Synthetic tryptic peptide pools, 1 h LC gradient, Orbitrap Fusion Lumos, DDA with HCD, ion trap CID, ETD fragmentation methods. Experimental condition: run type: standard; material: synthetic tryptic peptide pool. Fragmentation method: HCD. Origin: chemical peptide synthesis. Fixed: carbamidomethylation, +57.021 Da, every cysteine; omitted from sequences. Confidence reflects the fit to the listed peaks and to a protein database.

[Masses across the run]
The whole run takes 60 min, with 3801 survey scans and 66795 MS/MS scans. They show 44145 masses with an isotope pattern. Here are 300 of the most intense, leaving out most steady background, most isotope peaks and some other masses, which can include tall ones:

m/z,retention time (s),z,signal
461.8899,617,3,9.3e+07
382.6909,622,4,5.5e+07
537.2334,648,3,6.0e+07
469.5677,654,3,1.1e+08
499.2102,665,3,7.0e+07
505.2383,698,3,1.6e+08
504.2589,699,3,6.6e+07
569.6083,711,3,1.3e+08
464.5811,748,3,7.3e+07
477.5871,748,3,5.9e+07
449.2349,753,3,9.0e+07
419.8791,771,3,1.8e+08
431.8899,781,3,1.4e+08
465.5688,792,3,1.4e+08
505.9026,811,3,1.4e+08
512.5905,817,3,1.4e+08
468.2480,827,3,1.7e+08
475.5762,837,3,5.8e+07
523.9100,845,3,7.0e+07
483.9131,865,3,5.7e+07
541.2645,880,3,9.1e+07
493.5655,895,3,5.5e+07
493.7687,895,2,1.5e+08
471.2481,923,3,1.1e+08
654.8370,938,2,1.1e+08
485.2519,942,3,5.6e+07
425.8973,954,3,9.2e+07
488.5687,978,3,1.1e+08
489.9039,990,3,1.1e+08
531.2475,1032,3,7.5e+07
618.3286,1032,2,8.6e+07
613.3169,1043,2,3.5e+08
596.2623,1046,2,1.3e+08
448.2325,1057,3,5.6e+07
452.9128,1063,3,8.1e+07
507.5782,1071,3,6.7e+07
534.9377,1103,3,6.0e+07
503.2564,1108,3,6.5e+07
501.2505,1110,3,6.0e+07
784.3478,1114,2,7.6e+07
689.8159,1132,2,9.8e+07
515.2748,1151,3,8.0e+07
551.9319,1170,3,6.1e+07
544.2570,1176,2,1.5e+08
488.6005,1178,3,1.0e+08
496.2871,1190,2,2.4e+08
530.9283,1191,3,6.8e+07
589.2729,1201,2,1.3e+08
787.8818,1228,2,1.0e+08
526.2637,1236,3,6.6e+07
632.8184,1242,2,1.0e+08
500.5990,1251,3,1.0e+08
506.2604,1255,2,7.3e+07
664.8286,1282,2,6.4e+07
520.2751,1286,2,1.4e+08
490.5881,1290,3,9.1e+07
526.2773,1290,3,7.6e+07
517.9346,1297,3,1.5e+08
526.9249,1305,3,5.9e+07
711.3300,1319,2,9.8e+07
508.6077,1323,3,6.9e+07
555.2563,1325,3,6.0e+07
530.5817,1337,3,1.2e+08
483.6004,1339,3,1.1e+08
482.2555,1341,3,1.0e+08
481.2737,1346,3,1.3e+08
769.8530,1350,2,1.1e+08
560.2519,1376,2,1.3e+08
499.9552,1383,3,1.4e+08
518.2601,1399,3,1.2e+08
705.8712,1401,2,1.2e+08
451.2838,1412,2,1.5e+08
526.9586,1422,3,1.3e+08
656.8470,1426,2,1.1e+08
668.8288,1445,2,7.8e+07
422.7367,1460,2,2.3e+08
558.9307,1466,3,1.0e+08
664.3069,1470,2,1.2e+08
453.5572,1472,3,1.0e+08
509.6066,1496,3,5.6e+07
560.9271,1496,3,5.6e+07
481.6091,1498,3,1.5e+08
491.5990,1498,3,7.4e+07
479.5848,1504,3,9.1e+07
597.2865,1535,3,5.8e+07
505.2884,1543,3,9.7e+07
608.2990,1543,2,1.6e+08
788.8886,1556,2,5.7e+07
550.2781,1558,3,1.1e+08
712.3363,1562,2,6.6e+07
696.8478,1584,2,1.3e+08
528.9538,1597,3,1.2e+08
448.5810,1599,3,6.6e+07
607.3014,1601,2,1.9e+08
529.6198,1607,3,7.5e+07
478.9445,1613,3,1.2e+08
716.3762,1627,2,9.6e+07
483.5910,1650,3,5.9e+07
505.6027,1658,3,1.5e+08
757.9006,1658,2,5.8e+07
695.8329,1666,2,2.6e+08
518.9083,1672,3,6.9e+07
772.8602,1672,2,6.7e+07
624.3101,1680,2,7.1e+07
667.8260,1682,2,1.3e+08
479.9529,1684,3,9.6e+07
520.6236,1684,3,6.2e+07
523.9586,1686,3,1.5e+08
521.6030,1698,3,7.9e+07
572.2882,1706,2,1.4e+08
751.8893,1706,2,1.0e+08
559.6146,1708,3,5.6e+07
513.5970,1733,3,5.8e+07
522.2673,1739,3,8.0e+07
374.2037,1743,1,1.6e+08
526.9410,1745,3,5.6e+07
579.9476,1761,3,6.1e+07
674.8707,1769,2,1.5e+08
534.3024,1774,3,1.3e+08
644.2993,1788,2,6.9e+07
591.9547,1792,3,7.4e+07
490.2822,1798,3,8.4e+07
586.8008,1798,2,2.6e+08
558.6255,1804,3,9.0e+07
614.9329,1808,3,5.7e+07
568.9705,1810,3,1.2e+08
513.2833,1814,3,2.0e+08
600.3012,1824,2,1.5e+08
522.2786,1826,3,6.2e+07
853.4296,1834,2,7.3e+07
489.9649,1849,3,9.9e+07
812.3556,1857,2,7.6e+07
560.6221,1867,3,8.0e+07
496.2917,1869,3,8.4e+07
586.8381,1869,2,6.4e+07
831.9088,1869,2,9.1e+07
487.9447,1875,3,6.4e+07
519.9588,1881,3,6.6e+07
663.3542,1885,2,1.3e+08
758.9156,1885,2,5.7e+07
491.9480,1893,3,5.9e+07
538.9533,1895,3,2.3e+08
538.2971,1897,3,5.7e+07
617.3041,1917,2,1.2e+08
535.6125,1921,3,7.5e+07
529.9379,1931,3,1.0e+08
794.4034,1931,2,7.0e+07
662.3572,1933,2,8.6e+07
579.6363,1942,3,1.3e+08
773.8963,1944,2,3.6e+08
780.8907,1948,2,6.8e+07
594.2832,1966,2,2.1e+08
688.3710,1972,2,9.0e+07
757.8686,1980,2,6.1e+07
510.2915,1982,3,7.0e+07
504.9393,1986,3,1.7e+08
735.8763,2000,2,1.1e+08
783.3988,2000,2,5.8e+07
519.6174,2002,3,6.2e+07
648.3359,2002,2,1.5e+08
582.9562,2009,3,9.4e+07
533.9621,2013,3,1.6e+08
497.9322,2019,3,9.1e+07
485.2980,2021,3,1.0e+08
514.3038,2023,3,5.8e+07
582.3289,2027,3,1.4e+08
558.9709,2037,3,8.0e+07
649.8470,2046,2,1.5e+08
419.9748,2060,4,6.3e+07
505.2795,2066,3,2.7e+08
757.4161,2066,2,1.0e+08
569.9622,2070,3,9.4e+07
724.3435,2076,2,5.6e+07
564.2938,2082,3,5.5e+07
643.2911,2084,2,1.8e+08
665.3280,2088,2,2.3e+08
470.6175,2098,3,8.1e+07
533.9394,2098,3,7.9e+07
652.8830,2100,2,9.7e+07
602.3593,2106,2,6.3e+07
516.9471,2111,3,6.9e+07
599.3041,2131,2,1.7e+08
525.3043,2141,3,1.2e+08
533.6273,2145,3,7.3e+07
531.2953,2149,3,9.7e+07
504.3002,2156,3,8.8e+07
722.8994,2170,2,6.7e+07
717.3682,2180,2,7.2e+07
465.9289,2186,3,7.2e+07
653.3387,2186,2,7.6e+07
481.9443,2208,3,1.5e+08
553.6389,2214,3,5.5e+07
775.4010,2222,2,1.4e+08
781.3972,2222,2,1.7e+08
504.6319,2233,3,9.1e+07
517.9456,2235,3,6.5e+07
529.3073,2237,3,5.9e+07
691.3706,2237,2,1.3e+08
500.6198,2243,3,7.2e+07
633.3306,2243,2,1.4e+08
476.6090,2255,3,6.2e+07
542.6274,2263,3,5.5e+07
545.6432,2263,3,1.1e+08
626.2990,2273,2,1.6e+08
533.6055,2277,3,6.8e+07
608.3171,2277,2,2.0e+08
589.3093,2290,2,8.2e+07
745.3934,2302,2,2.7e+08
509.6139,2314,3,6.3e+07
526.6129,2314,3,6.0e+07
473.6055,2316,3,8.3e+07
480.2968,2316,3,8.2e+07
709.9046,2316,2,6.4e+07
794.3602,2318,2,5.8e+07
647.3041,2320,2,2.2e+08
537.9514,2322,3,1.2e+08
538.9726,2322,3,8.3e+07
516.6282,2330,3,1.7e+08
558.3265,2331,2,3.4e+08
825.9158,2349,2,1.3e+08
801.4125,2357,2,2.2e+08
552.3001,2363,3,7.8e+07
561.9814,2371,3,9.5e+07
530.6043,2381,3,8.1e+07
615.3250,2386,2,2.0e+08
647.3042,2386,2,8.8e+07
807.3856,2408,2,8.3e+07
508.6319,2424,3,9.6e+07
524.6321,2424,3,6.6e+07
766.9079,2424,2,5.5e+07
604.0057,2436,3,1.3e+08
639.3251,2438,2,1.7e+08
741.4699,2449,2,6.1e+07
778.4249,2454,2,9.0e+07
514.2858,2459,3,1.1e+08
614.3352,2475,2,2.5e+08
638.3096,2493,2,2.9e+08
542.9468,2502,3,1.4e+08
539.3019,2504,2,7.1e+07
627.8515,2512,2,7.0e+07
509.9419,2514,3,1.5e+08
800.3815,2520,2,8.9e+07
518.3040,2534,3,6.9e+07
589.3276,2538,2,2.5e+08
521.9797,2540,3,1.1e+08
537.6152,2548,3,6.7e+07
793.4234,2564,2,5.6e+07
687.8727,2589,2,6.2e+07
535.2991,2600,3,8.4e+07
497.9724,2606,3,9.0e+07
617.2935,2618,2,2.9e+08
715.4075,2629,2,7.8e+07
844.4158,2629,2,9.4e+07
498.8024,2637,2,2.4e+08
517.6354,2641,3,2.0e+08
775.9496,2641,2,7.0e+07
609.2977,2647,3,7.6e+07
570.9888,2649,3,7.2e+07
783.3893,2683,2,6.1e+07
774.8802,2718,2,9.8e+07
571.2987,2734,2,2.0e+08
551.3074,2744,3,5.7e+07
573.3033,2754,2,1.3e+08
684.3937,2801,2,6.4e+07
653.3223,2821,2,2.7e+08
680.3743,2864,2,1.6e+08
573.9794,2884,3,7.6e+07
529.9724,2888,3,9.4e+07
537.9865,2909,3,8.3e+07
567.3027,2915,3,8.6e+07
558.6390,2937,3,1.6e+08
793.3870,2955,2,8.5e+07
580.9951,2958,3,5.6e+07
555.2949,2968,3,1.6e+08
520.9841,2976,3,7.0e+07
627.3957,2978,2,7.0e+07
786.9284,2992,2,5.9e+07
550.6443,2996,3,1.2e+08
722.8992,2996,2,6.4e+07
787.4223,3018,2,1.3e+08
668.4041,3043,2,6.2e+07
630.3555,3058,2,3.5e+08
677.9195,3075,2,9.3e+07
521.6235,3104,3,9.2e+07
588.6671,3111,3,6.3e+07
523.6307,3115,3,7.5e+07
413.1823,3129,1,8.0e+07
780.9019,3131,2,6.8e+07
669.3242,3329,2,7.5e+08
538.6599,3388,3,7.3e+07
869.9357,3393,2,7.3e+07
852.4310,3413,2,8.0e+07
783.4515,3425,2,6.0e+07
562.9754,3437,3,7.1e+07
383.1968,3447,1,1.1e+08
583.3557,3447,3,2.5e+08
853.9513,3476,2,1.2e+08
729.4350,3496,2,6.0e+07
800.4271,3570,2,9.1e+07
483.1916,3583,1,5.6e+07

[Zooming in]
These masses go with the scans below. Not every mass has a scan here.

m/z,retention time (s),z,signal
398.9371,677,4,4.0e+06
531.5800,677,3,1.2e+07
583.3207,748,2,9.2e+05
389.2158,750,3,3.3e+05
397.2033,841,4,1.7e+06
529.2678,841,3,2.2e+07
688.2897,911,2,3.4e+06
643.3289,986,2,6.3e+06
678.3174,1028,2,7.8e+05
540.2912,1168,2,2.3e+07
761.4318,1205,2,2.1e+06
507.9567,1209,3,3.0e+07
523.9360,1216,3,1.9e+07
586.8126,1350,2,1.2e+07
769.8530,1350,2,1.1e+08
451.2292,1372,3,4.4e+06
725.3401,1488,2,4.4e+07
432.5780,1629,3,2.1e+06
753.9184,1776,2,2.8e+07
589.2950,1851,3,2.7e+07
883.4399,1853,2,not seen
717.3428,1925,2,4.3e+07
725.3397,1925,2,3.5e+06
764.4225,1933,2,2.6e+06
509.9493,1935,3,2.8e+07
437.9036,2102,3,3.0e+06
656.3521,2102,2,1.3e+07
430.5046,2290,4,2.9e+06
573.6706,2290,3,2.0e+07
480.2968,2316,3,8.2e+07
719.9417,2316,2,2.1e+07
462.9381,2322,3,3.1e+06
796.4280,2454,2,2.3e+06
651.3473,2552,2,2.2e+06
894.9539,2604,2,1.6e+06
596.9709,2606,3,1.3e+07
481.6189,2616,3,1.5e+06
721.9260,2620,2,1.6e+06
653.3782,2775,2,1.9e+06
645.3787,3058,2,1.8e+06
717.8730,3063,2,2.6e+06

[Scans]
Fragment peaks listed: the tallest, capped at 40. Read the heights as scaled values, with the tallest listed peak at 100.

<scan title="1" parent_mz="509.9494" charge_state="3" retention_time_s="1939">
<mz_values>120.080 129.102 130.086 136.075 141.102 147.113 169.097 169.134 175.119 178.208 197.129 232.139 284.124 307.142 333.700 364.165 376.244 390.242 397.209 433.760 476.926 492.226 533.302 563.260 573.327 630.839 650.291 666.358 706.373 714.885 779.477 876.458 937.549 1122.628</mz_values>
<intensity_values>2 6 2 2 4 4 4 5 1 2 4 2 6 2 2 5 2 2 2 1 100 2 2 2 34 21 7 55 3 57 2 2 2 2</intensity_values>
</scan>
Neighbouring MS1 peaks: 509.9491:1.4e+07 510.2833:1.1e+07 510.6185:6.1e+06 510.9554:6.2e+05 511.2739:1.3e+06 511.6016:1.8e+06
Peak annotations:
129.102 → y1-H2O
130.086 → y1-NH3
141.102 → int PA-CO
147.113 → y1
169.097 → int PA
169.134 → a2
197.129 → b2
284.124 → int PAD
307.142 → y2
364.165 → y3
397.209 → int PADL
476.926 → y13+++
492.226 → y4
563.260 → y5
573.327 → y10++
630.839 → y11++
650.291 → y6
666.358 → y12++
706.373 → y13-NH3++
714.885 → y13++
876.458 → y8
Proposed peptide: VPADLRLISAQGCK
Probability correct: 99%

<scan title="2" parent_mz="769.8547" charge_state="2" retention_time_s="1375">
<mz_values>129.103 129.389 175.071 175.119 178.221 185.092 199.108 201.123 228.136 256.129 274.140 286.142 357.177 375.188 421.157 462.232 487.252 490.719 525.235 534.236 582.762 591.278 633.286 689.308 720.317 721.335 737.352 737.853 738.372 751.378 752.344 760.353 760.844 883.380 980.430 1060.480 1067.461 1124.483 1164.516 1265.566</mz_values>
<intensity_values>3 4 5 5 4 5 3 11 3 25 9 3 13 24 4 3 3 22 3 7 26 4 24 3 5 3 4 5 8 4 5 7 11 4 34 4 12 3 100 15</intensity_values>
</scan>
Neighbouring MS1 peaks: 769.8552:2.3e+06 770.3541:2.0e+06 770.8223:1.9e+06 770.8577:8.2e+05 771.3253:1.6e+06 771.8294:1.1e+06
Peak annotations:
175.071 → b2
175.119 → y1
185.092 → int PS
199.108 → int TP
201.123 → int VT
256.129 → b3-H2O
274.140 → b3
286.142 → int TPS
357.177 → b4-H2O
375.188 → b4
462.232 → y4
490.719 → y8++
525.235 → y9-H2O++
534.236 → y9++
582.762 → y10++
591.278 → y5
633.286 → y11++
720.317 → y6
760.844 → precursor-H2O++
883.380 → y7
980.430 → y8
1067.461 → y9
1164.516 → y10
1265.566 → y11
Proposed peptide: SSVTPSPYEETGER
Probability correct: 99%

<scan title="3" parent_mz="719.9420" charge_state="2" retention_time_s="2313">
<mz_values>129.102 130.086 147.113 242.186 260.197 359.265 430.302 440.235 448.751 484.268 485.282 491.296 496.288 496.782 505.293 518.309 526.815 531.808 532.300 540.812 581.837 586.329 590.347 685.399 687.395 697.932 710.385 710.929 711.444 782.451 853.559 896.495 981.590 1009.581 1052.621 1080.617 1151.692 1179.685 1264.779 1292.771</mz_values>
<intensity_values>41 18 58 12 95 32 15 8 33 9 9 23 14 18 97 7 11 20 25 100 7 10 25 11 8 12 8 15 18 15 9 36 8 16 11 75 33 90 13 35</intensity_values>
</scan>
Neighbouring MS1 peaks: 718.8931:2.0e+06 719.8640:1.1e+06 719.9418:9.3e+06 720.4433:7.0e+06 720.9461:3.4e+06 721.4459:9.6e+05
Peak annotations:
129.102 → y1-H2O
130.086 → y1-NH3
147.113 → y1
242.186 → y2-H2O
260.197 → y2
359.265 → y3
430.302 → y4
440.235 → b9-NH3++
448.751 → b9++
485.282 → b5
496.288 → b10-H2O++
496.782 → b10-NH3++
505.293 → b10++
531.808 → b11-H2O++
532.300 → b11-NH3++
540.812 → b11++
581.837 → b12-NH3++
586.329 → b6
590.347 → b12++
710.929 → precursor-H2O++
782.451 → b8
896.495 → b9
981.590 → a10
1009.581 → b10
1052.621 → a11
1080.617 → b11
1151.692 → a12
1179.685 → b12
1264.779 → a13
1292.771 → b13
Proposed peptide: GSALRTPVNLAVLK
Probability correct: 99%

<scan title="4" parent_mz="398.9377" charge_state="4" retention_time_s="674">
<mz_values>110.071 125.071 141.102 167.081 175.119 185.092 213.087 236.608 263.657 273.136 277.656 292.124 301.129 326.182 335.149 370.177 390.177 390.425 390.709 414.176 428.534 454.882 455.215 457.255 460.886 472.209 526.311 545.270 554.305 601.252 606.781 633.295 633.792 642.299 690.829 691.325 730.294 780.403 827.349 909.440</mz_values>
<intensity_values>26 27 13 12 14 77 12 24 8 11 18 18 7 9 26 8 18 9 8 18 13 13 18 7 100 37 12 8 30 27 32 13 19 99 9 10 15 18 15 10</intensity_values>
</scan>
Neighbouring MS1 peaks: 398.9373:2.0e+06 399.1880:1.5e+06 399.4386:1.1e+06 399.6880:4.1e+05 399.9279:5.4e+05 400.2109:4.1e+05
Peak annotations:
110.071 → imm. H
175.119 → y1
185.092 → a2
213.087 → b2
236.608 → y3++
301.129 → y4++
335.149 → y2
370.177 → y13++++
414.176 → y6++
428.534 → y11+++
460.886 → y12+++
472.209 → y3
554.305 → int PASRAA
601.252 → y4
606.781 → y10++
633.295 → y11-H2O++
633.792 → y11-NH3++
642.299 → y11++
690.829 → y12++
691.325 → y12++ isotope
730.294 → y5
827.349 → y6
Proposed peptide: DPPASRAAPEEHCR
Probability correct: 99%

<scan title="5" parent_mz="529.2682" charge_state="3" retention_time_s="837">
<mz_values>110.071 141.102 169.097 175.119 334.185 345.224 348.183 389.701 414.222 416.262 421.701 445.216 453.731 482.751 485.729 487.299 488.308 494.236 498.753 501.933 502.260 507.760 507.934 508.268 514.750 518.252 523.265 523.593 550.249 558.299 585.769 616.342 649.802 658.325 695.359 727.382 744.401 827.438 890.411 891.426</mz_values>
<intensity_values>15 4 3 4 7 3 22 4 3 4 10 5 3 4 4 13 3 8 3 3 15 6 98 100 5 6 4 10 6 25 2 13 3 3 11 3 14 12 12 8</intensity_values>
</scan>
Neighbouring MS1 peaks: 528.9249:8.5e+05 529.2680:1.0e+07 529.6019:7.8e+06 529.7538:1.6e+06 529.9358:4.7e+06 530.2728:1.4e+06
Peak annotations:
110.071 → imm. H
175.119 → y1
345.224 → y3
348.183 → b6++
416.262 → y4
421.701 → b7++
445.216 → b4
482.751 → y9-CH4SO++
485.729 → b8++
487.299 → y5
488.308 → y5 isotope
507.934 → precursor-CH4SO+++
508.268 → precursor-CH4SO+++ isotope
514.750 → y9++
523.265 → precursor-H2O+++
523.593 → precursor-NH3+++
550.249 → b9++
558.299 → b5
585.769 → b10++
616.342 → y6
649.802 → b12++
695.359 → b6
744.401 → y7
827.438 → y8-CH4SO
Proposed peptide: RSNSLHM(ox)QEAAGIR
Probability correct: 99%

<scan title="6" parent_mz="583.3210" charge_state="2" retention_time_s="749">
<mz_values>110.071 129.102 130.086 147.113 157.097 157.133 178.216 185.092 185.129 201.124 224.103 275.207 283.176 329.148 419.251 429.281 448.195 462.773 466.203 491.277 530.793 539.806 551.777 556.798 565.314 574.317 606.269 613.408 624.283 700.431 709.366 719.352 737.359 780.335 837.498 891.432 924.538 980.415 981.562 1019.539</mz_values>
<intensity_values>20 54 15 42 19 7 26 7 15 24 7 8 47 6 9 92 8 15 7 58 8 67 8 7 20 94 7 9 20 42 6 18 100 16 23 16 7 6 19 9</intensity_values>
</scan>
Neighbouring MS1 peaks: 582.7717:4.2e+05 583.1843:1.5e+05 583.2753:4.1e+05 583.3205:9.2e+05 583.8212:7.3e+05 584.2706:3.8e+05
Peak annotations:
110.071 → imm. H
129.102 → y1-H2O
130.086 → y1-NH3
147.113 → y1
157.097 → a2
157.133 → int AL-CO
185.092 → b2
185.129 → int AL
224.103 → b3-H2O
275.207 → y2
283.176 → int PGK
329.148 → b4
419.251 → y8++
429.281 → y4
448.195 → b5-H2O
462.773 → y9++
466.203 → b5
491.277 → y10++
530.793 → y11-H2O++
539.806 → y11++
574.317 → precursor-H2O++
606.269 → b7-H2O
613.408 → y6
624.283 → b7
700.431 → y7
709.366 → a8
719.352 → b8-H2O
737.359 → b8
837.498 → y8
891.432 → b10
924.538 → y9
981.562 → y10
1019.539 → b11
Proposed peptide: SPGSHSALPGKK
Probability correct: 99%

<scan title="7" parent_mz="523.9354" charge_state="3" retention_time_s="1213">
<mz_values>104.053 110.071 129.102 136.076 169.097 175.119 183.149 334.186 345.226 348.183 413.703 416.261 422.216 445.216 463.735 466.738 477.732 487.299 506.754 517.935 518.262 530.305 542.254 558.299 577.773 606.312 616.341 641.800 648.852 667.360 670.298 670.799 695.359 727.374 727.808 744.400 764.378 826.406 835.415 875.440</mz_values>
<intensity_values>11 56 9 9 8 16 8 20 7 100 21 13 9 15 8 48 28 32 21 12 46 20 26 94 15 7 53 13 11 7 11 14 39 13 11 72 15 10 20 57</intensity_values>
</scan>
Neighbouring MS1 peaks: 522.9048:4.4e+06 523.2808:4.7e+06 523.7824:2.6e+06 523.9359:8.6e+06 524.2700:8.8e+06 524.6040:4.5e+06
Against scan 5, the neutral mass is about 16.00 Da lighter. The peaks in common include scan 5's b6, b6++, y1, y3, y4, y5, y6 and y7. Moved by the same mass, divided by the ion's charge: scan 5's b7++ to 413.703, b8++ to 477.732, b9++ to 542.254, b10++ to 577.773, b12++ to 641.800.
Peak annotations:
104.053 → imm. M
110.071 → imm. H
175.119 → y1
345.226 → y3
348.183 → b6++
413.703 → b7++
416.261 → y4
445.216 → b4
477.732 → b8++
487.299 → y5
506.754 → y9++
517.935 → precursor-H2O+++
518.262 → precursor-NH3+++
530.305 → a5
542.254 → b9++
558.299 → b5
577.773 → b10++
616.341 → y6
641.800 → b12++
667.360 → a6
695.359 → b6
727.374 → y7-NH3
744.400 → y7
826.406 → b7
875.440 → y8
Proposed peptide: RSNSLHMQEAAGIR
Probability correct: 99%

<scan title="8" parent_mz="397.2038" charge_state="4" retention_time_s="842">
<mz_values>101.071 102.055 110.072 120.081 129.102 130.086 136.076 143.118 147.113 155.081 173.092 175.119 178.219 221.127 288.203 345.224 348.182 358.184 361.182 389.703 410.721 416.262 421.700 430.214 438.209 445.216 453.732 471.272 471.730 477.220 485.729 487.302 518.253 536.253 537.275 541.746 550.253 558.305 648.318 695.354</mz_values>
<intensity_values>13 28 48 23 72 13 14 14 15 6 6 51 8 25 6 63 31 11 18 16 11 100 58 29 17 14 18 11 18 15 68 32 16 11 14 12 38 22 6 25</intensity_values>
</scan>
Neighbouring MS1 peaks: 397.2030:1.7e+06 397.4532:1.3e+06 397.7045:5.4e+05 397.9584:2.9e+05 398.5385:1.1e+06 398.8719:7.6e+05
The same neutral mass as scan 5, in a different charge state and at about the same time. Shared peaks include that scan's b6++, b7++, b8++, b9++, y1, y3, y4 and y5.
Peak annotations:
101.071 → imm. Q
102.055 → imm. E
110.072 → imm. H
175.119 → y1
288.203 → y2
345.224 → y3
348.182 → b6++
358.184 → b3
416.262 → y4
421.700 → b7++
445.216 → b4
485.729 → b8++
487.302 → y5
541.746 → b9-NH3++
550.253 → b9++
558.305 → b5
695.354 → b6
Proposed peptide: RSNSLHM(ox)QEAAGIR
Probability correct: 99%

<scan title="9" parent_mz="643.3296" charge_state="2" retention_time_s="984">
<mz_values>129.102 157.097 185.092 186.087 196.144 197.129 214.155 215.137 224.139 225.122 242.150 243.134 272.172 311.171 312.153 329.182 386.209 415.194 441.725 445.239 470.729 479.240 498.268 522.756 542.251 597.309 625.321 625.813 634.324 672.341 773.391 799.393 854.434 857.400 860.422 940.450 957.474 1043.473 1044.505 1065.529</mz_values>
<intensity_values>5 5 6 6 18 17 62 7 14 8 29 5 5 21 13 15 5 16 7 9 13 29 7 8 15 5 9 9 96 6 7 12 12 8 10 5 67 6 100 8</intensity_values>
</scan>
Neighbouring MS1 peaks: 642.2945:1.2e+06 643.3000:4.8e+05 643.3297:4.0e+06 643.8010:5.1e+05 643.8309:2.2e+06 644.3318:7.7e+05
Peak annotations:
157.097 → int SP-CO
185.092 → int SP
186.087 → y2-H2O
214.155 → a2
224.139 → b2-H2O
225.122 → b2-NH3
242.150 → b2
311.171 → b3-H2O
312.153 → b3-NH3
329.182 → b3
415.194 → y5
470.729 → y10-NH3++
479.240 → y10++
522.756 → y11++
634.324 → precursor-H2O++
672.341 → y7
773.391 → y8
854.434 → b8-NH3
860.422 → y9
940.450 → y10-NH3
957.474 → y10
1044.505 → y11
1065.529 → b11-NH3
Proposed peptide: QISPSTRTPGGQG
Probability correct: 99%

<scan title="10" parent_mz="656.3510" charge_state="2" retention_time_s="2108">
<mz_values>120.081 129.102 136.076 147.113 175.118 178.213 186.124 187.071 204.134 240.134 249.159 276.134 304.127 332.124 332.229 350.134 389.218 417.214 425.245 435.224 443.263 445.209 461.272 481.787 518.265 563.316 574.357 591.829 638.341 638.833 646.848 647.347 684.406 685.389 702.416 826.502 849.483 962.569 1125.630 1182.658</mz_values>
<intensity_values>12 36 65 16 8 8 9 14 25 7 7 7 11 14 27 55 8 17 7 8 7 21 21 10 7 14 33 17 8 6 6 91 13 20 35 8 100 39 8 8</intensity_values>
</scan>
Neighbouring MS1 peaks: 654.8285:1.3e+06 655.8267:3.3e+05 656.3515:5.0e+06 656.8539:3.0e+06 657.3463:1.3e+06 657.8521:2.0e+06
Peak annotations:
120.081 → imm. F
129.102 → y1-H2O
136.076 → imm. Y
147.113 → y1
186.124 → y2-H2O
187.071 → b2
204.134 → y2
276.134 → int FQ
332.124 → b3-H2O
332.229 → y3
350.134 → b3
389.218 → int LFQ
425.245 → y7++
443.263 → y4-H2O
445.209 → b4-H2O
461.272 → y4
481.787 → y8++
518.265 → int FQLE
563.316 → y9++
574.357 → y5
591.829 → y10++
647.347 → precursor-H2O++
684.406 → y6-H2O
685.389 → y6-NH3
702.416 → y6
849.483 → y7
962.569 → y8
1125.630 → y9
1182.658 → y10
Proposed peptide: EGYLFQLEKGK
Probability correct: 99%

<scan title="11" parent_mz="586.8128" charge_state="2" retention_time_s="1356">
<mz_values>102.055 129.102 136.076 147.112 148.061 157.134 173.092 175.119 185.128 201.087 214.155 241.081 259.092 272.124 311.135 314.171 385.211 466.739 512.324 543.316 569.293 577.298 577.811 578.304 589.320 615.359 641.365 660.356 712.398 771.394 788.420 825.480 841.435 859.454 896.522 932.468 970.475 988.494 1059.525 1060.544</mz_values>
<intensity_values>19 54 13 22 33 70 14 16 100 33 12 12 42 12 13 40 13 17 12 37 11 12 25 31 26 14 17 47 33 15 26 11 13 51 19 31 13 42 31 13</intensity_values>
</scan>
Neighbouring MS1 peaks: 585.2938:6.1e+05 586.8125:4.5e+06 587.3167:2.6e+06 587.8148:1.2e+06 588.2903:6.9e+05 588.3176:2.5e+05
Peak annotations:
102.055 → imm. E
148.061 → y1
157.134 → a2
173.092 → int AE-CO
185.128 → b2
201.087 → int AE
259.092 → y2-H2O
272.124 → int AEA
314.171 → b3
385.211 → b4
577.811 → precursor-H2O++
578.304 → precursor-NH3++
589.320 → y5
660.356 → y6
712.398 → b7
771.394 → y7-NH3
788.420 → y7
825.480 → b8
841.435 → y8-H2O
859.454 → y8
896.522 → b9
970.475 → y9-H2O
988.494 → y9
1059.525 → y10
1060.544 → y10 isotope
Proposed peptide: IAEAQAKLAEE
Probability correct: 99%

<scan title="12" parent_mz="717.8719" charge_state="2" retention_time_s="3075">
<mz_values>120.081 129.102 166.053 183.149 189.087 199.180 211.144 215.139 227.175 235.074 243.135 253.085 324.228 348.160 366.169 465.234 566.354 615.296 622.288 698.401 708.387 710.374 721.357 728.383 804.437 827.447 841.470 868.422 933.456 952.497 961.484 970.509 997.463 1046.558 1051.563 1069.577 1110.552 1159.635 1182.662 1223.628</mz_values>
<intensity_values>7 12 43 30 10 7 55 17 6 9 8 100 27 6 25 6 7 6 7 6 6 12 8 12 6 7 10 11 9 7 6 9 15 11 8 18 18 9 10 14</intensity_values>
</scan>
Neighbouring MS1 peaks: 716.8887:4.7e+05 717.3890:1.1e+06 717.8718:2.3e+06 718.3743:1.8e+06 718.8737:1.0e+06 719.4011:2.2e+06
Peak annotations:
166.053 → y1
189.087 → y2-CH4SO
199.180 → int IL-CO
215.139 → a2
227.175 → int IL
235.074 → y2-H2O
243.135 → b2
253.085 → y2
348.160 → y3-H2O
366.169 → y3
465.234 → y4
615.296 → b5
710.374 → b6-H2O
728.383 → b6
841.470 → b7
952.497 → b8-H2O
970.509 → b8
1051.563 → b9-H2O
1069.577 → b9
1182.662 → b10
Proposed peptide: EIEDKILEVLSM(ox)
Probability correct: 99%

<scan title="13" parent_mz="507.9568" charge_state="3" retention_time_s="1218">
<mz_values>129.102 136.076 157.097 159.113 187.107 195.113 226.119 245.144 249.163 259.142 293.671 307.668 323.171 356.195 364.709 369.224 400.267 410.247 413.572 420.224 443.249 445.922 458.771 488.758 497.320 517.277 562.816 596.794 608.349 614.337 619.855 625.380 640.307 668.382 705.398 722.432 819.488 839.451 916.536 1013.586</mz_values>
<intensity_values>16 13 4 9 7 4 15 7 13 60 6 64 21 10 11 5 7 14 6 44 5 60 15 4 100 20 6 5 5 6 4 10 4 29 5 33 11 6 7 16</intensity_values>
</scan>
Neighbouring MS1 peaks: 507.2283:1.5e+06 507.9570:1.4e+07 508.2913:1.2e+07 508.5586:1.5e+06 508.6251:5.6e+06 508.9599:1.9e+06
Peak annotations:
129.102 → y1-H2O
159.113 → a2
187.107 → b2
195.113 → int PP
226.119 → int PQ
249.163 → y4++
323.171 → int PPQ
400.267 → y3
410.247 → y7++
413.572 → y11+++
420.224 → int PPQP
445.922 → y12+++
458.771 → y8++
497.320 → y4
517.277 → int PPQPP
562.816 → y10-NH3++
608.349 → y5-NH3
614.337 → int PPQPPP
619.855 → y11++
625.380 → y5
668.382 → y12++
705.398 → y6-NH3
722.432 → y6
819.488 → y7
916.536 → y8
1013.586 → y9
Proposed peptide: VSPPQPPPPQPPRK
Probability correct: 99%

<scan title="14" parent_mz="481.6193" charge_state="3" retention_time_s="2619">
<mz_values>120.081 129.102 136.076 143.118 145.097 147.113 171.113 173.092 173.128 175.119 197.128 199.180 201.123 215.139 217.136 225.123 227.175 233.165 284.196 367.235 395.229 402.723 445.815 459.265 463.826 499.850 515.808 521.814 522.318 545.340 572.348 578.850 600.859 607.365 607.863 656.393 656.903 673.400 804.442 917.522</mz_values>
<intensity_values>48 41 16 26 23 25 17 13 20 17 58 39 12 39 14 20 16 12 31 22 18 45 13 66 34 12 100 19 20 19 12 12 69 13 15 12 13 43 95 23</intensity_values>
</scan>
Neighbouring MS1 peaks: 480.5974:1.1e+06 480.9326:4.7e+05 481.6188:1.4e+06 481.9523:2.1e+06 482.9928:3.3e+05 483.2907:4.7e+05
Peak annotations:
129.102 → y1-H2O
143.118 → int LG-CO
147.113 → y1
171.113 → int LG
199.180 → int LL-CO
215.139 → a2
225.123 → b2-H2O
227.175 → int LL
284.196 → int LGL
395.229 → b4-H2O
402.723 → y6++
459.265 → y7++
515.808 → y8++
545.340 → y4
572.348 → y9++
600.859 → y10++
673.400 → y5
804.442 → y6
917.522 → y7
Proposed peptide: ELGLLIMQERIK
Probability correct: 99%

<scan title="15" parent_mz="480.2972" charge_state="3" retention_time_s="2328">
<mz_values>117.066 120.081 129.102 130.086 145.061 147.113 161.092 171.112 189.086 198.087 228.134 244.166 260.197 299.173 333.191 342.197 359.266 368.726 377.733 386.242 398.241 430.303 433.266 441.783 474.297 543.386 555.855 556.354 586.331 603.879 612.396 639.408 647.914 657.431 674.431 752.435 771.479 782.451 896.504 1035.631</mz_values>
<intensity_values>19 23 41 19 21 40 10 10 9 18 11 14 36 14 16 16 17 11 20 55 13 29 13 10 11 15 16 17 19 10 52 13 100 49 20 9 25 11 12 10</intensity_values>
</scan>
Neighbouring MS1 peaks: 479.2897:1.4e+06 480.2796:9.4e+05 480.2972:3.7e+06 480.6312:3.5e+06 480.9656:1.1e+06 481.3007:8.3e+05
The same neutral mass as scan 3, in a different charge state and at about the same time. The peaks in common include that scan's b6, b8, b9, y1, y2, y3 and y4.
Peak annotations:
117.066 → a2
129.102 → y1-H2O
130.086 → y1-NH3
145.061 → b2
147.113 → y1
171.112 → int AV
198.087 → b3-H2O
228.134 → int NL
260.197 → y2
299.173 → int NLA
333.191 → b7-H2O++
342.197 → b7++
359.266 → y3
398.241 → int VNLA
430.303 → y4
474.297 → precursor-H2O+++
543.386 → y5
555.855 → y10++
556.354 → y10++ isotope
586.331 → b6
603.879 → y11-NH3++
612.396 → y11++
639.408 → y12-NH3++
647.914 → y12++
657.431 → y6
782.451 → b8
896.504 → b9
Proposed peptide: GSALRTPVNLAVLK
Probability correct: 99%

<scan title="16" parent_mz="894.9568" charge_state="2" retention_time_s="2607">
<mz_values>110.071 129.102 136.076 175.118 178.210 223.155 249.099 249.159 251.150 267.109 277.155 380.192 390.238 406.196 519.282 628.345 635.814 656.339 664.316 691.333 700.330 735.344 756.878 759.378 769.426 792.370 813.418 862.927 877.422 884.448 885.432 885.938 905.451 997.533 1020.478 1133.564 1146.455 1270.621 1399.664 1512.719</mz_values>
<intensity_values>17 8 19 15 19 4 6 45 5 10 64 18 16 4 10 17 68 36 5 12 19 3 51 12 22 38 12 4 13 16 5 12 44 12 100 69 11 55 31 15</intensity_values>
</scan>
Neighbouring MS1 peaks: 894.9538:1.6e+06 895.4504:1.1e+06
Peak annotations:
110.071 → imm. H
136.076 → imm. Y
175.118 → y1
223.155 → int HI-CO
249.099 → int EH-H2O
249.159 → a2
251.150 → int HI
267.109 → int EH
277.155 → b2
380.192 → int IEH
390.238 → b3
519.282 → b4
628.345 → a5
635.814 → y10++
656.339 → b5
664.316 → y4
691.333 → y11-H2O++
700.330 → y11++
735.344 → y5
756.878 → y12++
769.426 → b6
792.370 → y6
813.418 → y13++
884.448 → b7
885.938 → precursor-H2O++
905.451 → y7
997.533 → b8
1020.478 → y8
1133.564 → y9
1270.621 → y10
1399.664 → y11
Proposed peptide: YIIEHIDLGAYYYR
Probability correct: 99%

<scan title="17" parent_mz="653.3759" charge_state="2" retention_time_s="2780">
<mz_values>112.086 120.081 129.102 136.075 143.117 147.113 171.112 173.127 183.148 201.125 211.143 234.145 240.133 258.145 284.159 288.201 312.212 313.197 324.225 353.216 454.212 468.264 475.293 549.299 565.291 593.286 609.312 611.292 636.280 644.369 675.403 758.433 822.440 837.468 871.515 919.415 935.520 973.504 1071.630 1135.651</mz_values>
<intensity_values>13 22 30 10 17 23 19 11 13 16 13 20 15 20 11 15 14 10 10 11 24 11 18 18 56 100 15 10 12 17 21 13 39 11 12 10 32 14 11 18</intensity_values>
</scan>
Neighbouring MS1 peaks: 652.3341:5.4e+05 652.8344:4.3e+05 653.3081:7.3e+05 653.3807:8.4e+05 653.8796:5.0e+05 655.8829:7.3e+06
Peak annotations:
129.102 → y1-H2O
143.117 → a2
147.113 → y1
171.112 → b2
234.145 → y2
240.133 → b3-H2O
258.145 → b3
353.216 → b4-H2O
468.264 → y8++
475.293 → y4
644.369 → precursor-H2O++
675.403 → y6
758.433 → y7-CH4SO
822.440 → y7
871.515 → y8-CH4SO
935.520 → y8
1071.630 → y10-CH4SO
1135.651 → y10
Proposed peptide: VASLIM(ox)TVLQSK
Probability correct: 99%

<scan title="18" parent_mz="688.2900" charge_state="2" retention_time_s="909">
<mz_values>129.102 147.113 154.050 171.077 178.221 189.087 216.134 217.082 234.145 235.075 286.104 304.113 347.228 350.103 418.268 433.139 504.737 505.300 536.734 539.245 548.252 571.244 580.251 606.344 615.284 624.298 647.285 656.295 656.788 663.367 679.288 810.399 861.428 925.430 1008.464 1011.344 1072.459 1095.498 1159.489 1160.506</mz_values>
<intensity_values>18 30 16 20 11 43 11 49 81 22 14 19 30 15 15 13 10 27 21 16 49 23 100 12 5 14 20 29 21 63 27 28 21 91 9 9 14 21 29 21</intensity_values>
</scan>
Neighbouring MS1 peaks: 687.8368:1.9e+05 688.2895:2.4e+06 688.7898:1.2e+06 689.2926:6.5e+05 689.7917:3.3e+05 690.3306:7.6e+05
Peak annotations: no assignments
Proposed peptide: no confident match

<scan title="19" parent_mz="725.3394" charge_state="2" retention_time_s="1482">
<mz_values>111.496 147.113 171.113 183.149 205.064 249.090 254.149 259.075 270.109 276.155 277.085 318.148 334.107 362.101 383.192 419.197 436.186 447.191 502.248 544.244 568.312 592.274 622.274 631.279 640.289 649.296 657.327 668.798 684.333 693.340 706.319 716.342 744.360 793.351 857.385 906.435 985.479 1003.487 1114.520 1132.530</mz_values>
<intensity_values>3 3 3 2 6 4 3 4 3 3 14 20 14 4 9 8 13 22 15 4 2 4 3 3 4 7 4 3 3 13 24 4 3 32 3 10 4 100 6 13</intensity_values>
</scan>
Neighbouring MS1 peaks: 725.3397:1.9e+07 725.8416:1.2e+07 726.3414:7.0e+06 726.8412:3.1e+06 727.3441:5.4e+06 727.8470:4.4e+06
Peak annotations:
147.113 → y1
171.113 → b2
205.064 → int GM(ox)
249.090 → int M(ox)E-CO
254.149 → b3-CH4SO
259.075 → int M(ox)E-H2O
276.155 → y2
277.085 → int M(ox)E
318.148 → b3
334.107 → int GM(ox)E
383.192 → b4-CH4SO
419.197 → a4
436.186 → y3
447.191 → b4
502.248 → y10++
544.244 → b5
592.274 → y5
640.289 → y12++
649.296 → y6
657.327 → b6
668.798 → y13++
693.340 → precursor-CH4SO++
706.319 → y7
744.360 → b7
793.351 → y8
906.435 → y9
985.479 → y10-H2O
1003.487 → y10
1114.520 → y11-H2O
1132.530 → y11
Proposed peptide: LGM(ox)EPLSGGGVCEK
Probability correct: 99%

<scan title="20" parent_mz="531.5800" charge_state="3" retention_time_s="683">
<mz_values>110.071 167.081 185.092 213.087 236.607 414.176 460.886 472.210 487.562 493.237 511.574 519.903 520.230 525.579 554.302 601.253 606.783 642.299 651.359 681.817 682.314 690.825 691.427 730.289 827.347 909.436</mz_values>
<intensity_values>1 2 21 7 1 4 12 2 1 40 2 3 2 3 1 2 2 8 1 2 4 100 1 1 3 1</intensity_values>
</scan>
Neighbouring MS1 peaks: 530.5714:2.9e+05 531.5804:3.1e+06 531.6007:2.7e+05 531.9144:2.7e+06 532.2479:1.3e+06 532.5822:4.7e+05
Same neutral mass as scan 4, in a different charge state and at about the same time. Shared peaks include that scan's y4, y5, y6, y6++, y10++, y11++, y12++ and y12+++.
Peak annotations:
110.071 → imm. H
185.092 → a2
213.087 → b2
236.607 → y3++
414.176 → y6++
460.886 → y12+++
472.210 → y3
493.237 → y13+++
525.579 → precursor-H2O+++
554.302 → int PASRAA
601.253 → y4
606.783 → y10++
642.299 → y11++
681.817 → y12-H2O++
682.314 → y12-NH3++
690.825 → y12++
730.289 → y5
827.347 → y6
Proposed peptide: DPPASRAAPEEHCR
Probability correct: 99%

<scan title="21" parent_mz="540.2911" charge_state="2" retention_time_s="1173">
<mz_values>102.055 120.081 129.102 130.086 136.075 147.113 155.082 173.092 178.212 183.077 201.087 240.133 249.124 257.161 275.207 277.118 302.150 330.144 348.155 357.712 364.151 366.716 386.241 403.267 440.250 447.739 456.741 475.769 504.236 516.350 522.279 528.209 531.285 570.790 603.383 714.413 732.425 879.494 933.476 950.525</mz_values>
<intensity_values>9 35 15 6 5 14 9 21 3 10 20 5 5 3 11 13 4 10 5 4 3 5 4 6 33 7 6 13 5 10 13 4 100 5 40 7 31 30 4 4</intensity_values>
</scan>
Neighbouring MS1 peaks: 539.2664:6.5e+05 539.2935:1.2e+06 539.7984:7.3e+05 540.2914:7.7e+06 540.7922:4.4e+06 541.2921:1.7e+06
Peak annotations:
102.055 → a1
120.081 → imm. F
129.102 → y1-H2O
130.086 → y1-NH3
147.113 → y1
173.092 → a2
183.077 → b2-H2O
201.087 → b2
249.124 → int FE-CO
257.161 → int QK
275.207 → y2
277.118 → int FE
330.144 → b3-H2O
348.155 → b3
357.712 → y6-H2O++
364.151 → int FES
366.716 → y6++
386.241 → y3-NH3
403.267 → y3
440.250 → y7++
475.769 → y8++
516.350 → y4
531.285 → precursor-H2O++
603.383 → y5
714.413 → y6-H2O
732.425 → y6
879.494 → y7
933.476 → b8
950.525 → y8
Proposed peptide: EAFESLQKK
Probability correct: 99%

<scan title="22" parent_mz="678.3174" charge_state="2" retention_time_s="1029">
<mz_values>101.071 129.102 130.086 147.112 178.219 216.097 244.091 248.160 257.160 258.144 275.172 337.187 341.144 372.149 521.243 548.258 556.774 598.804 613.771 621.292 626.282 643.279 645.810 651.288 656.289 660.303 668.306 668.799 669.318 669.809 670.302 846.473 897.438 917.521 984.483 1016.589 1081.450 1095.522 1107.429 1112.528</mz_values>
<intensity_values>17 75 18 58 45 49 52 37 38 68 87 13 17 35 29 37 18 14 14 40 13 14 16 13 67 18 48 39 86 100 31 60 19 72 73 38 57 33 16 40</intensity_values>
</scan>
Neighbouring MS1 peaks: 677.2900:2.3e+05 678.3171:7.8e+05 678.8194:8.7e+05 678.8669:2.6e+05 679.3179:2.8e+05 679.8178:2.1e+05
Peak annotations:
101.071 → imm. Q
129.102 → y1-H2O
130.086 → y1-NH3
147.112 → y1
216.097 → a2
244.091 → b2
257.160 → y2-H2O
258.144 → y2-NH3
275.172 → y2
372.149 → b3
521.243 → y4
548.258 → y9-NH3++
556.774 → y9++
621.292 → y10++
651.288 → y5-NH3
668.306 → y5
669.318 → precursor-H2O++
669.809 → precursor-NH3++
670.302 → b6-H2O
897.438 → y7
984.483 → y8
1081.450 → b9
1095.522 → y9-NH3
1112.528 → y9
Proposed peptide: NEQSTKFMDQK
Probability correct: 99%

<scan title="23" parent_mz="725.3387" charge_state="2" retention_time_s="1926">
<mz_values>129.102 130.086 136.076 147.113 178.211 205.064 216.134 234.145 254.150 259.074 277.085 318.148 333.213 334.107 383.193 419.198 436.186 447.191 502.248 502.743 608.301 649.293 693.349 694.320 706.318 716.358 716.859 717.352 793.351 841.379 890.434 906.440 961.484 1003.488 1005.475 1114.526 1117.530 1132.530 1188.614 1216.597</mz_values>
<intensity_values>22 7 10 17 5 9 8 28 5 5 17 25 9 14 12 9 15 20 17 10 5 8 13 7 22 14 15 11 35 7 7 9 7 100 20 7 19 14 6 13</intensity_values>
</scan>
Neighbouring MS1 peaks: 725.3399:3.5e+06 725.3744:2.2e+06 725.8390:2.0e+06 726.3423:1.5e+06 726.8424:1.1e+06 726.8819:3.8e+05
Same precursor as scan 19, but 7 min later. The peaks in common include scan 19's y3, y6, y7, y8, y9, y10, y10++ and y11.
Peak annotations:
129.102 → y1-H2O
130.086 → y1-NH3
147.113 → y1
205.064 → int GM(ox)
254.150 → b3-CH4SO
259.074 → int M(ox)E-H2O
277.085 → int M(ox)E
318.148 → b3
334.107 → int GM(ox)E
383.193 → b4-CH4SO
419.198 → a4
436.186 → y3
447.191 → b4
502.248 → y10++
502.743 → y10++ isotope
649.293 → y6
693.349 → precursor-CH4SO++
706.318 → y7
793.351 → y8
906.440 → y9
1003.488 → y10
1114.526 → y11-H2O
1132.530 → y11
Proposed peptide: LGM(ox)EPLSGGGVCEK
Probability correct: 99%

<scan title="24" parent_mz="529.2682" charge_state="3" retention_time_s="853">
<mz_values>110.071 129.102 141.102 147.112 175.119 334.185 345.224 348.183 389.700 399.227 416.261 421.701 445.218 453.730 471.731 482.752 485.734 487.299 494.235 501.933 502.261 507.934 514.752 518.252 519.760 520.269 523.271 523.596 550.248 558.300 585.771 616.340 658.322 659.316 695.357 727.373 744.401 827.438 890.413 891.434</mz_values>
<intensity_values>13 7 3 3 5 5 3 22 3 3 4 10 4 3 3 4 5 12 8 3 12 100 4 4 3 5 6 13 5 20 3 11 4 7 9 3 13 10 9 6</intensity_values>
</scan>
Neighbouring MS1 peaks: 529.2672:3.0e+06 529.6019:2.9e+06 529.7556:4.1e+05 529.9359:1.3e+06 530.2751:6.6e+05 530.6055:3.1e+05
Same precursor as scan 5 and at about the same time. The peaks in common include that scan's b10++, y1, y3, y4, y5, y6, y7 and y9++.
Peak annotations:
110.071 → imm. H
175.119 → y1
345.224 → y3
348.183 → b6++
416.261 → y4
421.701 → b7++
445.218 → b4
482.752 → y9-CH4SO++
485.734 → b8++
487.299 → y5
507.934 → precursor-CH4SO+++
514.752 → y9++
523.271 → precursor-H2O+++
523.596 → precursor-NH3+++
550.248 → b9++
558.300 → b5
585.771 → b10++
616.340 → y6
695.357 → b6
727.373 → y7-NH3
744.401 → y7
827.438 → y8-CH4SO
891.434 → y8
Proposed peptide: RSNSLHM(ox)QEAAGIR
Probability correct: 99%

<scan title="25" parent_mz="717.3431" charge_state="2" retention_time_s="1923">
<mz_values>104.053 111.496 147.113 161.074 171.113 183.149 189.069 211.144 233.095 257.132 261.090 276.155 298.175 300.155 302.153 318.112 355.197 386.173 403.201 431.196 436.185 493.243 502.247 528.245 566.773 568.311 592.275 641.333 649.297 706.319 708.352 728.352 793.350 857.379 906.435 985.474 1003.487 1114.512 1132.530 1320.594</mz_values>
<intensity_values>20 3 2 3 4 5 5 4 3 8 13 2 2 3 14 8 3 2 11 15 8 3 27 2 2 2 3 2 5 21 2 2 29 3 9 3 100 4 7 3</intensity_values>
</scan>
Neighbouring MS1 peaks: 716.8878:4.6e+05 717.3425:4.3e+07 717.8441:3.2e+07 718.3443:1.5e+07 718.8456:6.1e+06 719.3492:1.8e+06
Against scan 23, this peptide measures about 15.99 Da lighter. The peaks in common include that scan's y3, y6, y7, y8, y9, y10, y10++ and y11. Moved by the same mass: that scan's b3 to 302.153, b4 to 431.196.
Peak annotations:
104.053 → imm. M
147.113 → y1
161.074 → int GM-CO
171.113 → b2
183.149 → int PL-CO
189.069 → int GM
211.144 → int PL
233.095 → int ME-CO
261.090 → int ME
276.155 → y2
298.175 → int PLS
302.153 → b3
318.112 → int GME
355.197 → int PLSG
403.201 → a4
431.196 → b4
436.185 → y3
493.243 → y10-H2O++
502.247 → y10++
528.245 → b5
566.773 → y11++
592.275 → y5
641.333 → b6
649.297 → y6
706.319 → y7
793.350 → y8
906.435 → y9
985.474 → y10-H2O
1003.487 → y10
1114.512 → y11-H2O
1132.530 → y11
1320.594 → y13
Proposed peptide: LGMEPLSGGGVCEK
Probability correct: 99%

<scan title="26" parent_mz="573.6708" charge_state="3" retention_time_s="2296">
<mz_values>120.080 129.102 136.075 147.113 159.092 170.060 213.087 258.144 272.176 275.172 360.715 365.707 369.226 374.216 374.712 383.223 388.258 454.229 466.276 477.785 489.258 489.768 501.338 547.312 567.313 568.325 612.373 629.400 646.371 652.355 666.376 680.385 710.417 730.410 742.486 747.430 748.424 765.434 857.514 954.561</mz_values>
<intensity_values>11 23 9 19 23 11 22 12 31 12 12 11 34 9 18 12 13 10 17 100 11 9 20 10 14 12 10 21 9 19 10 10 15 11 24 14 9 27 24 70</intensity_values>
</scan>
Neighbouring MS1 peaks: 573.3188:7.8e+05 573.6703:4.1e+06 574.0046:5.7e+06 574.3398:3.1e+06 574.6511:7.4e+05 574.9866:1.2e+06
Peak annotations:
129.102 → y1-H2O
147.113 → y1
159.092 → imm. W
213.087 → int PD
258.144 → y2-NH3
272.176 → a2
275.172 → y2
374.216 → b6-H2O++
374.712 → b6-NH3++
383.223 → b6++
388.258 → y3
454.229 → int PDIQ
466.276 → int IKHS
477.785 → y8++
489.258 → b8++
489.768 → b8++ isotope
501.338 → y4
547.312 → b4-H2O
567.313 → int PDIQL
612.373 → y5-NH3
629.400 → y5
646.371 → y11++
652.355 → b5
666.376 → b11++
710.417 → y12++
742.486 → y6
747.430 → b6-H2O
748.424 → b6-NH3
765.434 → b6
857.514 → y7
954.561 → y8
Proposed peptide: WIKHSLPDIQLLQK
Probability correct: 99%

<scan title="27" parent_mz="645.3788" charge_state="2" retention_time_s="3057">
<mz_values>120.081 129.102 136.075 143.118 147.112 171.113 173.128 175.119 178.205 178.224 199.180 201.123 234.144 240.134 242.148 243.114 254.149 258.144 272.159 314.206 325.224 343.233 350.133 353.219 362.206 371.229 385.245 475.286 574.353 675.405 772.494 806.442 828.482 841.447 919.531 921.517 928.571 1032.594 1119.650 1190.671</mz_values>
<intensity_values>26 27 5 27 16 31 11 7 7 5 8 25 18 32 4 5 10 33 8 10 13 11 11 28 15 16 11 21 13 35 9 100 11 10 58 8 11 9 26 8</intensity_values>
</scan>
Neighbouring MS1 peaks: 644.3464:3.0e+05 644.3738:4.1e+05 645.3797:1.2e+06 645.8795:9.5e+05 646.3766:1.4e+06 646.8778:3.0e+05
Against scan 17, this peptide measures about 15.99 Da lighter. The peaks in common include that scan's b2, b3, y1, y2, y4 and y6. Moved by the same mass: scan 17's y7 to 806.442, y8 to 919.531, y10 to 1119.650.
Peak annotations:
129.102 → y1-H2O
143.118 → a2
147.112 → y1
171.113 → b2
173.128 → int SL-CO
201.123 → int SL
234.144 → y2
240.134 → b3-H2O
242.148 → int LQ
254.149 → int ASL-H2O
258.144 → b3
272.159 → int ASL
314.206 → int SLI
343.233 → a4
353.219 → b4-H2O
362.206 → y3
371.229 → b4
385.245 → int ASLI
475.286 → y4
574.353 → y5
675.405 → y6
806.442 → y7
919.531 → y8
928.571 → b9
1032.594 → y9
1119.650 → y10
1190.671 → y11
Proposed peptide: VASLIMTVLQSK
Probability correct: 99%

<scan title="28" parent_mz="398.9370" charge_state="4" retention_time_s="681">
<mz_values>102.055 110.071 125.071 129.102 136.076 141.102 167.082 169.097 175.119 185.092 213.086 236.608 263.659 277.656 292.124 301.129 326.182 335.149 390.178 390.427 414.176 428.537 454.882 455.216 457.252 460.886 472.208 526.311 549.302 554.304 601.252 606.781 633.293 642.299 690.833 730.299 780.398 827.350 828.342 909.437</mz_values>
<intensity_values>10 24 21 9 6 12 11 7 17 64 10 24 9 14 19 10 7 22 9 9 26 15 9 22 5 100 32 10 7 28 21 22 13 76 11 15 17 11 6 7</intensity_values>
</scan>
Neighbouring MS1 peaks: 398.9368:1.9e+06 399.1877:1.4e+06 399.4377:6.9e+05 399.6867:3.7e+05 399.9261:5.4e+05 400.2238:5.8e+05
The same neutral mass as scan 20, at another charge and at about the same time. Shared peaks include that scan's y3++, y4, y5, y6, y6++, y10++, y11++ and y12+++.
Peak annotations:
102.055 → imm. E
110.071 → imm. H
141.102 → int PA-CO
169.097 → int PA
175.119 → y1
185.092 → a2
213.086 → b2
236.608 → y3++
301.129 → y4++
335.149 → y2
414.176 → y6++
428.537 → y11+++
460.886 → y12+++
472.208 → y3
554.304 → int PASRAA
601.252 → y4
606.781 → y10++
633.293 → y11-H2O++
642.299 → y11++
730.299 → y5
827.350 → y6
828.342 → y6 isotope
Proposed peptide: DPPASRAAPEEHCR
Probability correct: 99%

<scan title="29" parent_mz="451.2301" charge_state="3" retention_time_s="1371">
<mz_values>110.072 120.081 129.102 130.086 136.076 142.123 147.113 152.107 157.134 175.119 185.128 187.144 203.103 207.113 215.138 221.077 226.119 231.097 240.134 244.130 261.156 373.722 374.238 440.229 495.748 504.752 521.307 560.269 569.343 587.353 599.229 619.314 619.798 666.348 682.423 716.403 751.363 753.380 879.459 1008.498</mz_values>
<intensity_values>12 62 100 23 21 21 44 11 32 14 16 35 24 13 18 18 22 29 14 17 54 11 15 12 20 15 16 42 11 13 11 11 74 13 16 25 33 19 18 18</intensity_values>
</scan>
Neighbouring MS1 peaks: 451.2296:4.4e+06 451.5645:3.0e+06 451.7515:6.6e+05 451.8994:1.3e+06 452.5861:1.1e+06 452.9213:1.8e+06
Peak annotations:
120.081 → imm. F
129.102 → y1-H2O
130.086 → y1-NH3
147.113 → y1
187.144 → a2
203.103 → int TE-CO
215.138 → b2
231.097 → int TE
244.130 → y2-NH3
261.156 → y2
374.238 → y3
440.229 → y7++
495.748 → y8-H2O++
504.752 → y8++
521.307 → y4
560.269 → y9-H2O++
619.314 → y5-NH3
619.798 → y10++
751.363 → y6
879.459 → y7
1008.498 → y8
Proposed peptide: LTEEKDDFINK
Probability correct: 99%

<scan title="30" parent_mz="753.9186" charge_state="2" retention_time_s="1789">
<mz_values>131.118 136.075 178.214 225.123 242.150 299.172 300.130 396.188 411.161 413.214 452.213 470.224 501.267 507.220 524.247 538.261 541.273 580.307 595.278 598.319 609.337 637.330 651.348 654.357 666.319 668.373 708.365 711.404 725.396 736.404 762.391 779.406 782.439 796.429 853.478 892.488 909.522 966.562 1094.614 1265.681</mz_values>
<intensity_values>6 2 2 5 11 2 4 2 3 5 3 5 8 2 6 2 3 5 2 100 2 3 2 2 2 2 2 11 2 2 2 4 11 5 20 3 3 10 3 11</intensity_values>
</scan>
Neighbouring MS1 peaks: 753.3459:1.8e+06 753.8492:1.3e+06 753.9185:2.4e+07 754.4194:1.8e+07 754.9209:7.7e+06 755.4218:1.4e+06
Peak annotations:
225.123 → b2-NH3
242.150 → b2
299.172 → b3
300.130 → int QGN
396.188 → b4-NH3
413.214 → b4
452.213 → int PPQE
501.267 → y4
524.247 → b5-NH3
541.273 → b5
580.307 → y5-H2O
598.319 → y5
637.330 → b6-NH3
654.357 → b6
708.365 → b7-NH3
711.404 → y6
725.396 → b7
779.406 → b8-NH3
782.439 → y7
796.429 → b8
853.478 → y8
892.488 → b9-NH3
909.522 → b9
966.562 → y9
1094.614 → y10
1265.681 → y12
Proposed peptide: LQGNQLAALPPQEK
Probability correct: 99%

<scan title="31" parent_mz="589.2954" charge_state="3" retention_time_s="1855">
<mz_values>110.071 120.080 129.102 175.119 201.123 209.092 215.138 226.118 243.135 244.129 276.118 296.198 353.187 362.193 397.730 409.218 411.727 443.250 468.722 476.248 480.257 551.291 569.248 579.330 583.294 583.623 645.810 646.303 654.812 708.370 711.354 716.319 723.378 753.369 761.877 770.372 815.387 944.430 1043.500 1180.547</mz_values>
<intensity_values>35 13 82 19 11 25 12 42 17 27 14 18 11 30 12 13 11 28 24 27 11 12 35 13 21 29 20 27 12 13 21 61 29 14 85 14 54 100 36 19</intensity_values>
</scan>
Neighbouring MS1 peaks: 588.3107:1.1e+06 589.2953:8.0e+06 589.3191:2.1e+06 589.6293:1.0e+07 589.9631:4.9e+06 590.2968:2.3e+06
Peak annotations:
110.071 → imm. H
120.080 → imm. F
175.119 → y1
215.138 → int TI
226.118 → b2-H2O
244.129 → b2
353.187 → b6-H2O++
362.193 → b6++
409.218 → y3
411.727 → b7++
476.248 → b8++
480.257 → int TIQH
569.248 → y4
583.294 → precursor-H2O+++
583.623 → precursor-NH3+++
645.810 → y10-H2O++
646.303 → y10-NH3++
654.812 → y10++
711.354 → y11++
716.319 → y5
723.378 → b6
753.369 → y12-NH3++
761.877 → y12++
815.387 → y6
944.430 → y7
1043.500 → y8
1180.547 → y9
Proposed peptide: DKTIQHVEVFCYAR
Probability correct: 99%

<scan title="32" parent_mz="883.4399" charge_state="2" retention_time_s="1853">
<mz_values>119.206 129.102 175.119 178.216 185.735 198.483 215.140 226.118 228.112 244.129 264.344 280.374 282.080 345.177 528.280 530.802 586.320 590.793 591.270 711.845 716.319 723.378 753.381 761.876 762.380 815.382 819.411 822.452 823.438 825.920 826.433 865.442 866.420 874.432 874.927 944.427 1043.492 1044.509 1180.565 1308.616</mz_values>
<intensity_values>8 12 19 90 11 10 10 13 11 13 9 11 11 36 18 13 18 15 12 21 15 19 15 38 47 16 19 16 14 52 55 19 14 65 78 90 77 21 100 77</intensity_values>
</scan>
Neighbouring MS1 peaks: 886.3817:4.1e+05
Same neutral mass as scan 31, at another charge and at about the same time. Shared peaks include that scan's b6, y1, y5, y6, y7, y8, y9 and y12++.
Peak annotations:
175.119 → y1
215.140 → int TI
226.118 → b2-H2O
244.129 → b2
345.177 → b3
586.320 → b5
716.319 → y5
723.378 → b6
761.876 → y12++
762.380 → y12++ isotope
815.382 → y6
822.452 → b7
825.920 → y13++
826.433 → y13++ isotope
874.432 → precursor-H2O++
874.927 → precursor-NH3++
944.427 → y7
1043.492 → y8
1044.509 → y8 isotope
1180.565 → y9
1308.616 → y10
Proposed peptide: DKTIQHVEVFCYAR
Probability correct: 99%

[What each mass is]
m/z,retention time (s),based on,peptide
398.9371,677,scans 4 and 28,DPPASRAAPEEHCR
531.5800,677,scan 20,DPPASRAAPEEHCR
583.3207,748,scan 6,SPGSHSALPGKK
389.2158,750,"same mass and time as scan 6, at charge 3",SPGSHSALPGKK
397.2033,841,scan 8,RSNSLHM(ox)QEAAGIR
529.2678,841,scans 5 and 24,RSNSLHM(ox)QEAAGIR
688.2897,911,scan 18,unknown
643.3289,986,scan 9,QISPSTRTPGGQG
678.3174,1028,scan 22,NEQSTKFMDQK
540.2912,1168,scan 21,EAFESLQKK
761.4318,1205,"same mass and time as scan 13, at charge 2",VSPPQPPPPQPPRK
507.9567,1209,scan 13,VSPPQPPPPQPPRK
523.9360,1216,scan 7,RSNSLHMQEAAGIR
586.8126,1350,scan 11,IAEAQAKLAEE
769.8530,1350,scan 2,SSVTPSPYEETGER
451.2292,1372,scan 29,LTEEKDDFINK
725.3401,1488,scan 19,LGM(ox)EPLSGGGVCEK
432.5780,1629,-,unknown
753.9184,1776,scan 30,LQGNQLAALPPQEK
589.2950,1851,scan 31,DKTIQHVEVFCYAR
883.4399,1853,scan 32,DKTIQHVEVFCYAR
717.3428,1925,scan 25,LGMEPLSGGGVCEK
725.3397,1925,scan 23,LGM(ox)EPLSGGGVCEK
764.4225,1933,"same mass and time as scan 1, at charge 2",VPADLRLISAQGCK
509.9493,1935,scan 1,VPADLRLISAQGCK
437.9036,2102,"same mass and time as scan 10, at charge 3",EGYLFQLEKGK
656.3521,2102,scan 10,EGYLFQLEKGK
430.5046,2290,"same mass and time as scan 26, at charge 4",WIKHSLPDIQLLQK
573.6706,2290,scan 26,WIKHSLPDIQLLQK
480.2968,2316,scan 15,GSALRTPVNLAVLK
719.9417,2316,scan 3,GSALRTPVNLAVLK
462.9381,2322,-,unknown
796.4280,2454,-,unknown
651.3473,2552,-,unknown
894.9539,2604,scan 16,YIIEHIDLGAYYYR
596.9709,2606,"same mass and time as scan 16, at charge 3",YIIEHIDLGAYYYR
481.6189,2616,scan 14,ELGLLIMQERIK
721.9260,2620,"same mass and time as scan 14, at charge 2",ELGLLIMQERIK
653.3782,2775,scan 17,VASLIM(ox)TVLQSK
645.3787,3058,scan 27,VASLIMTVLQSK
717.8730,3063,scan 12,EIEDKILEVLSM(ox)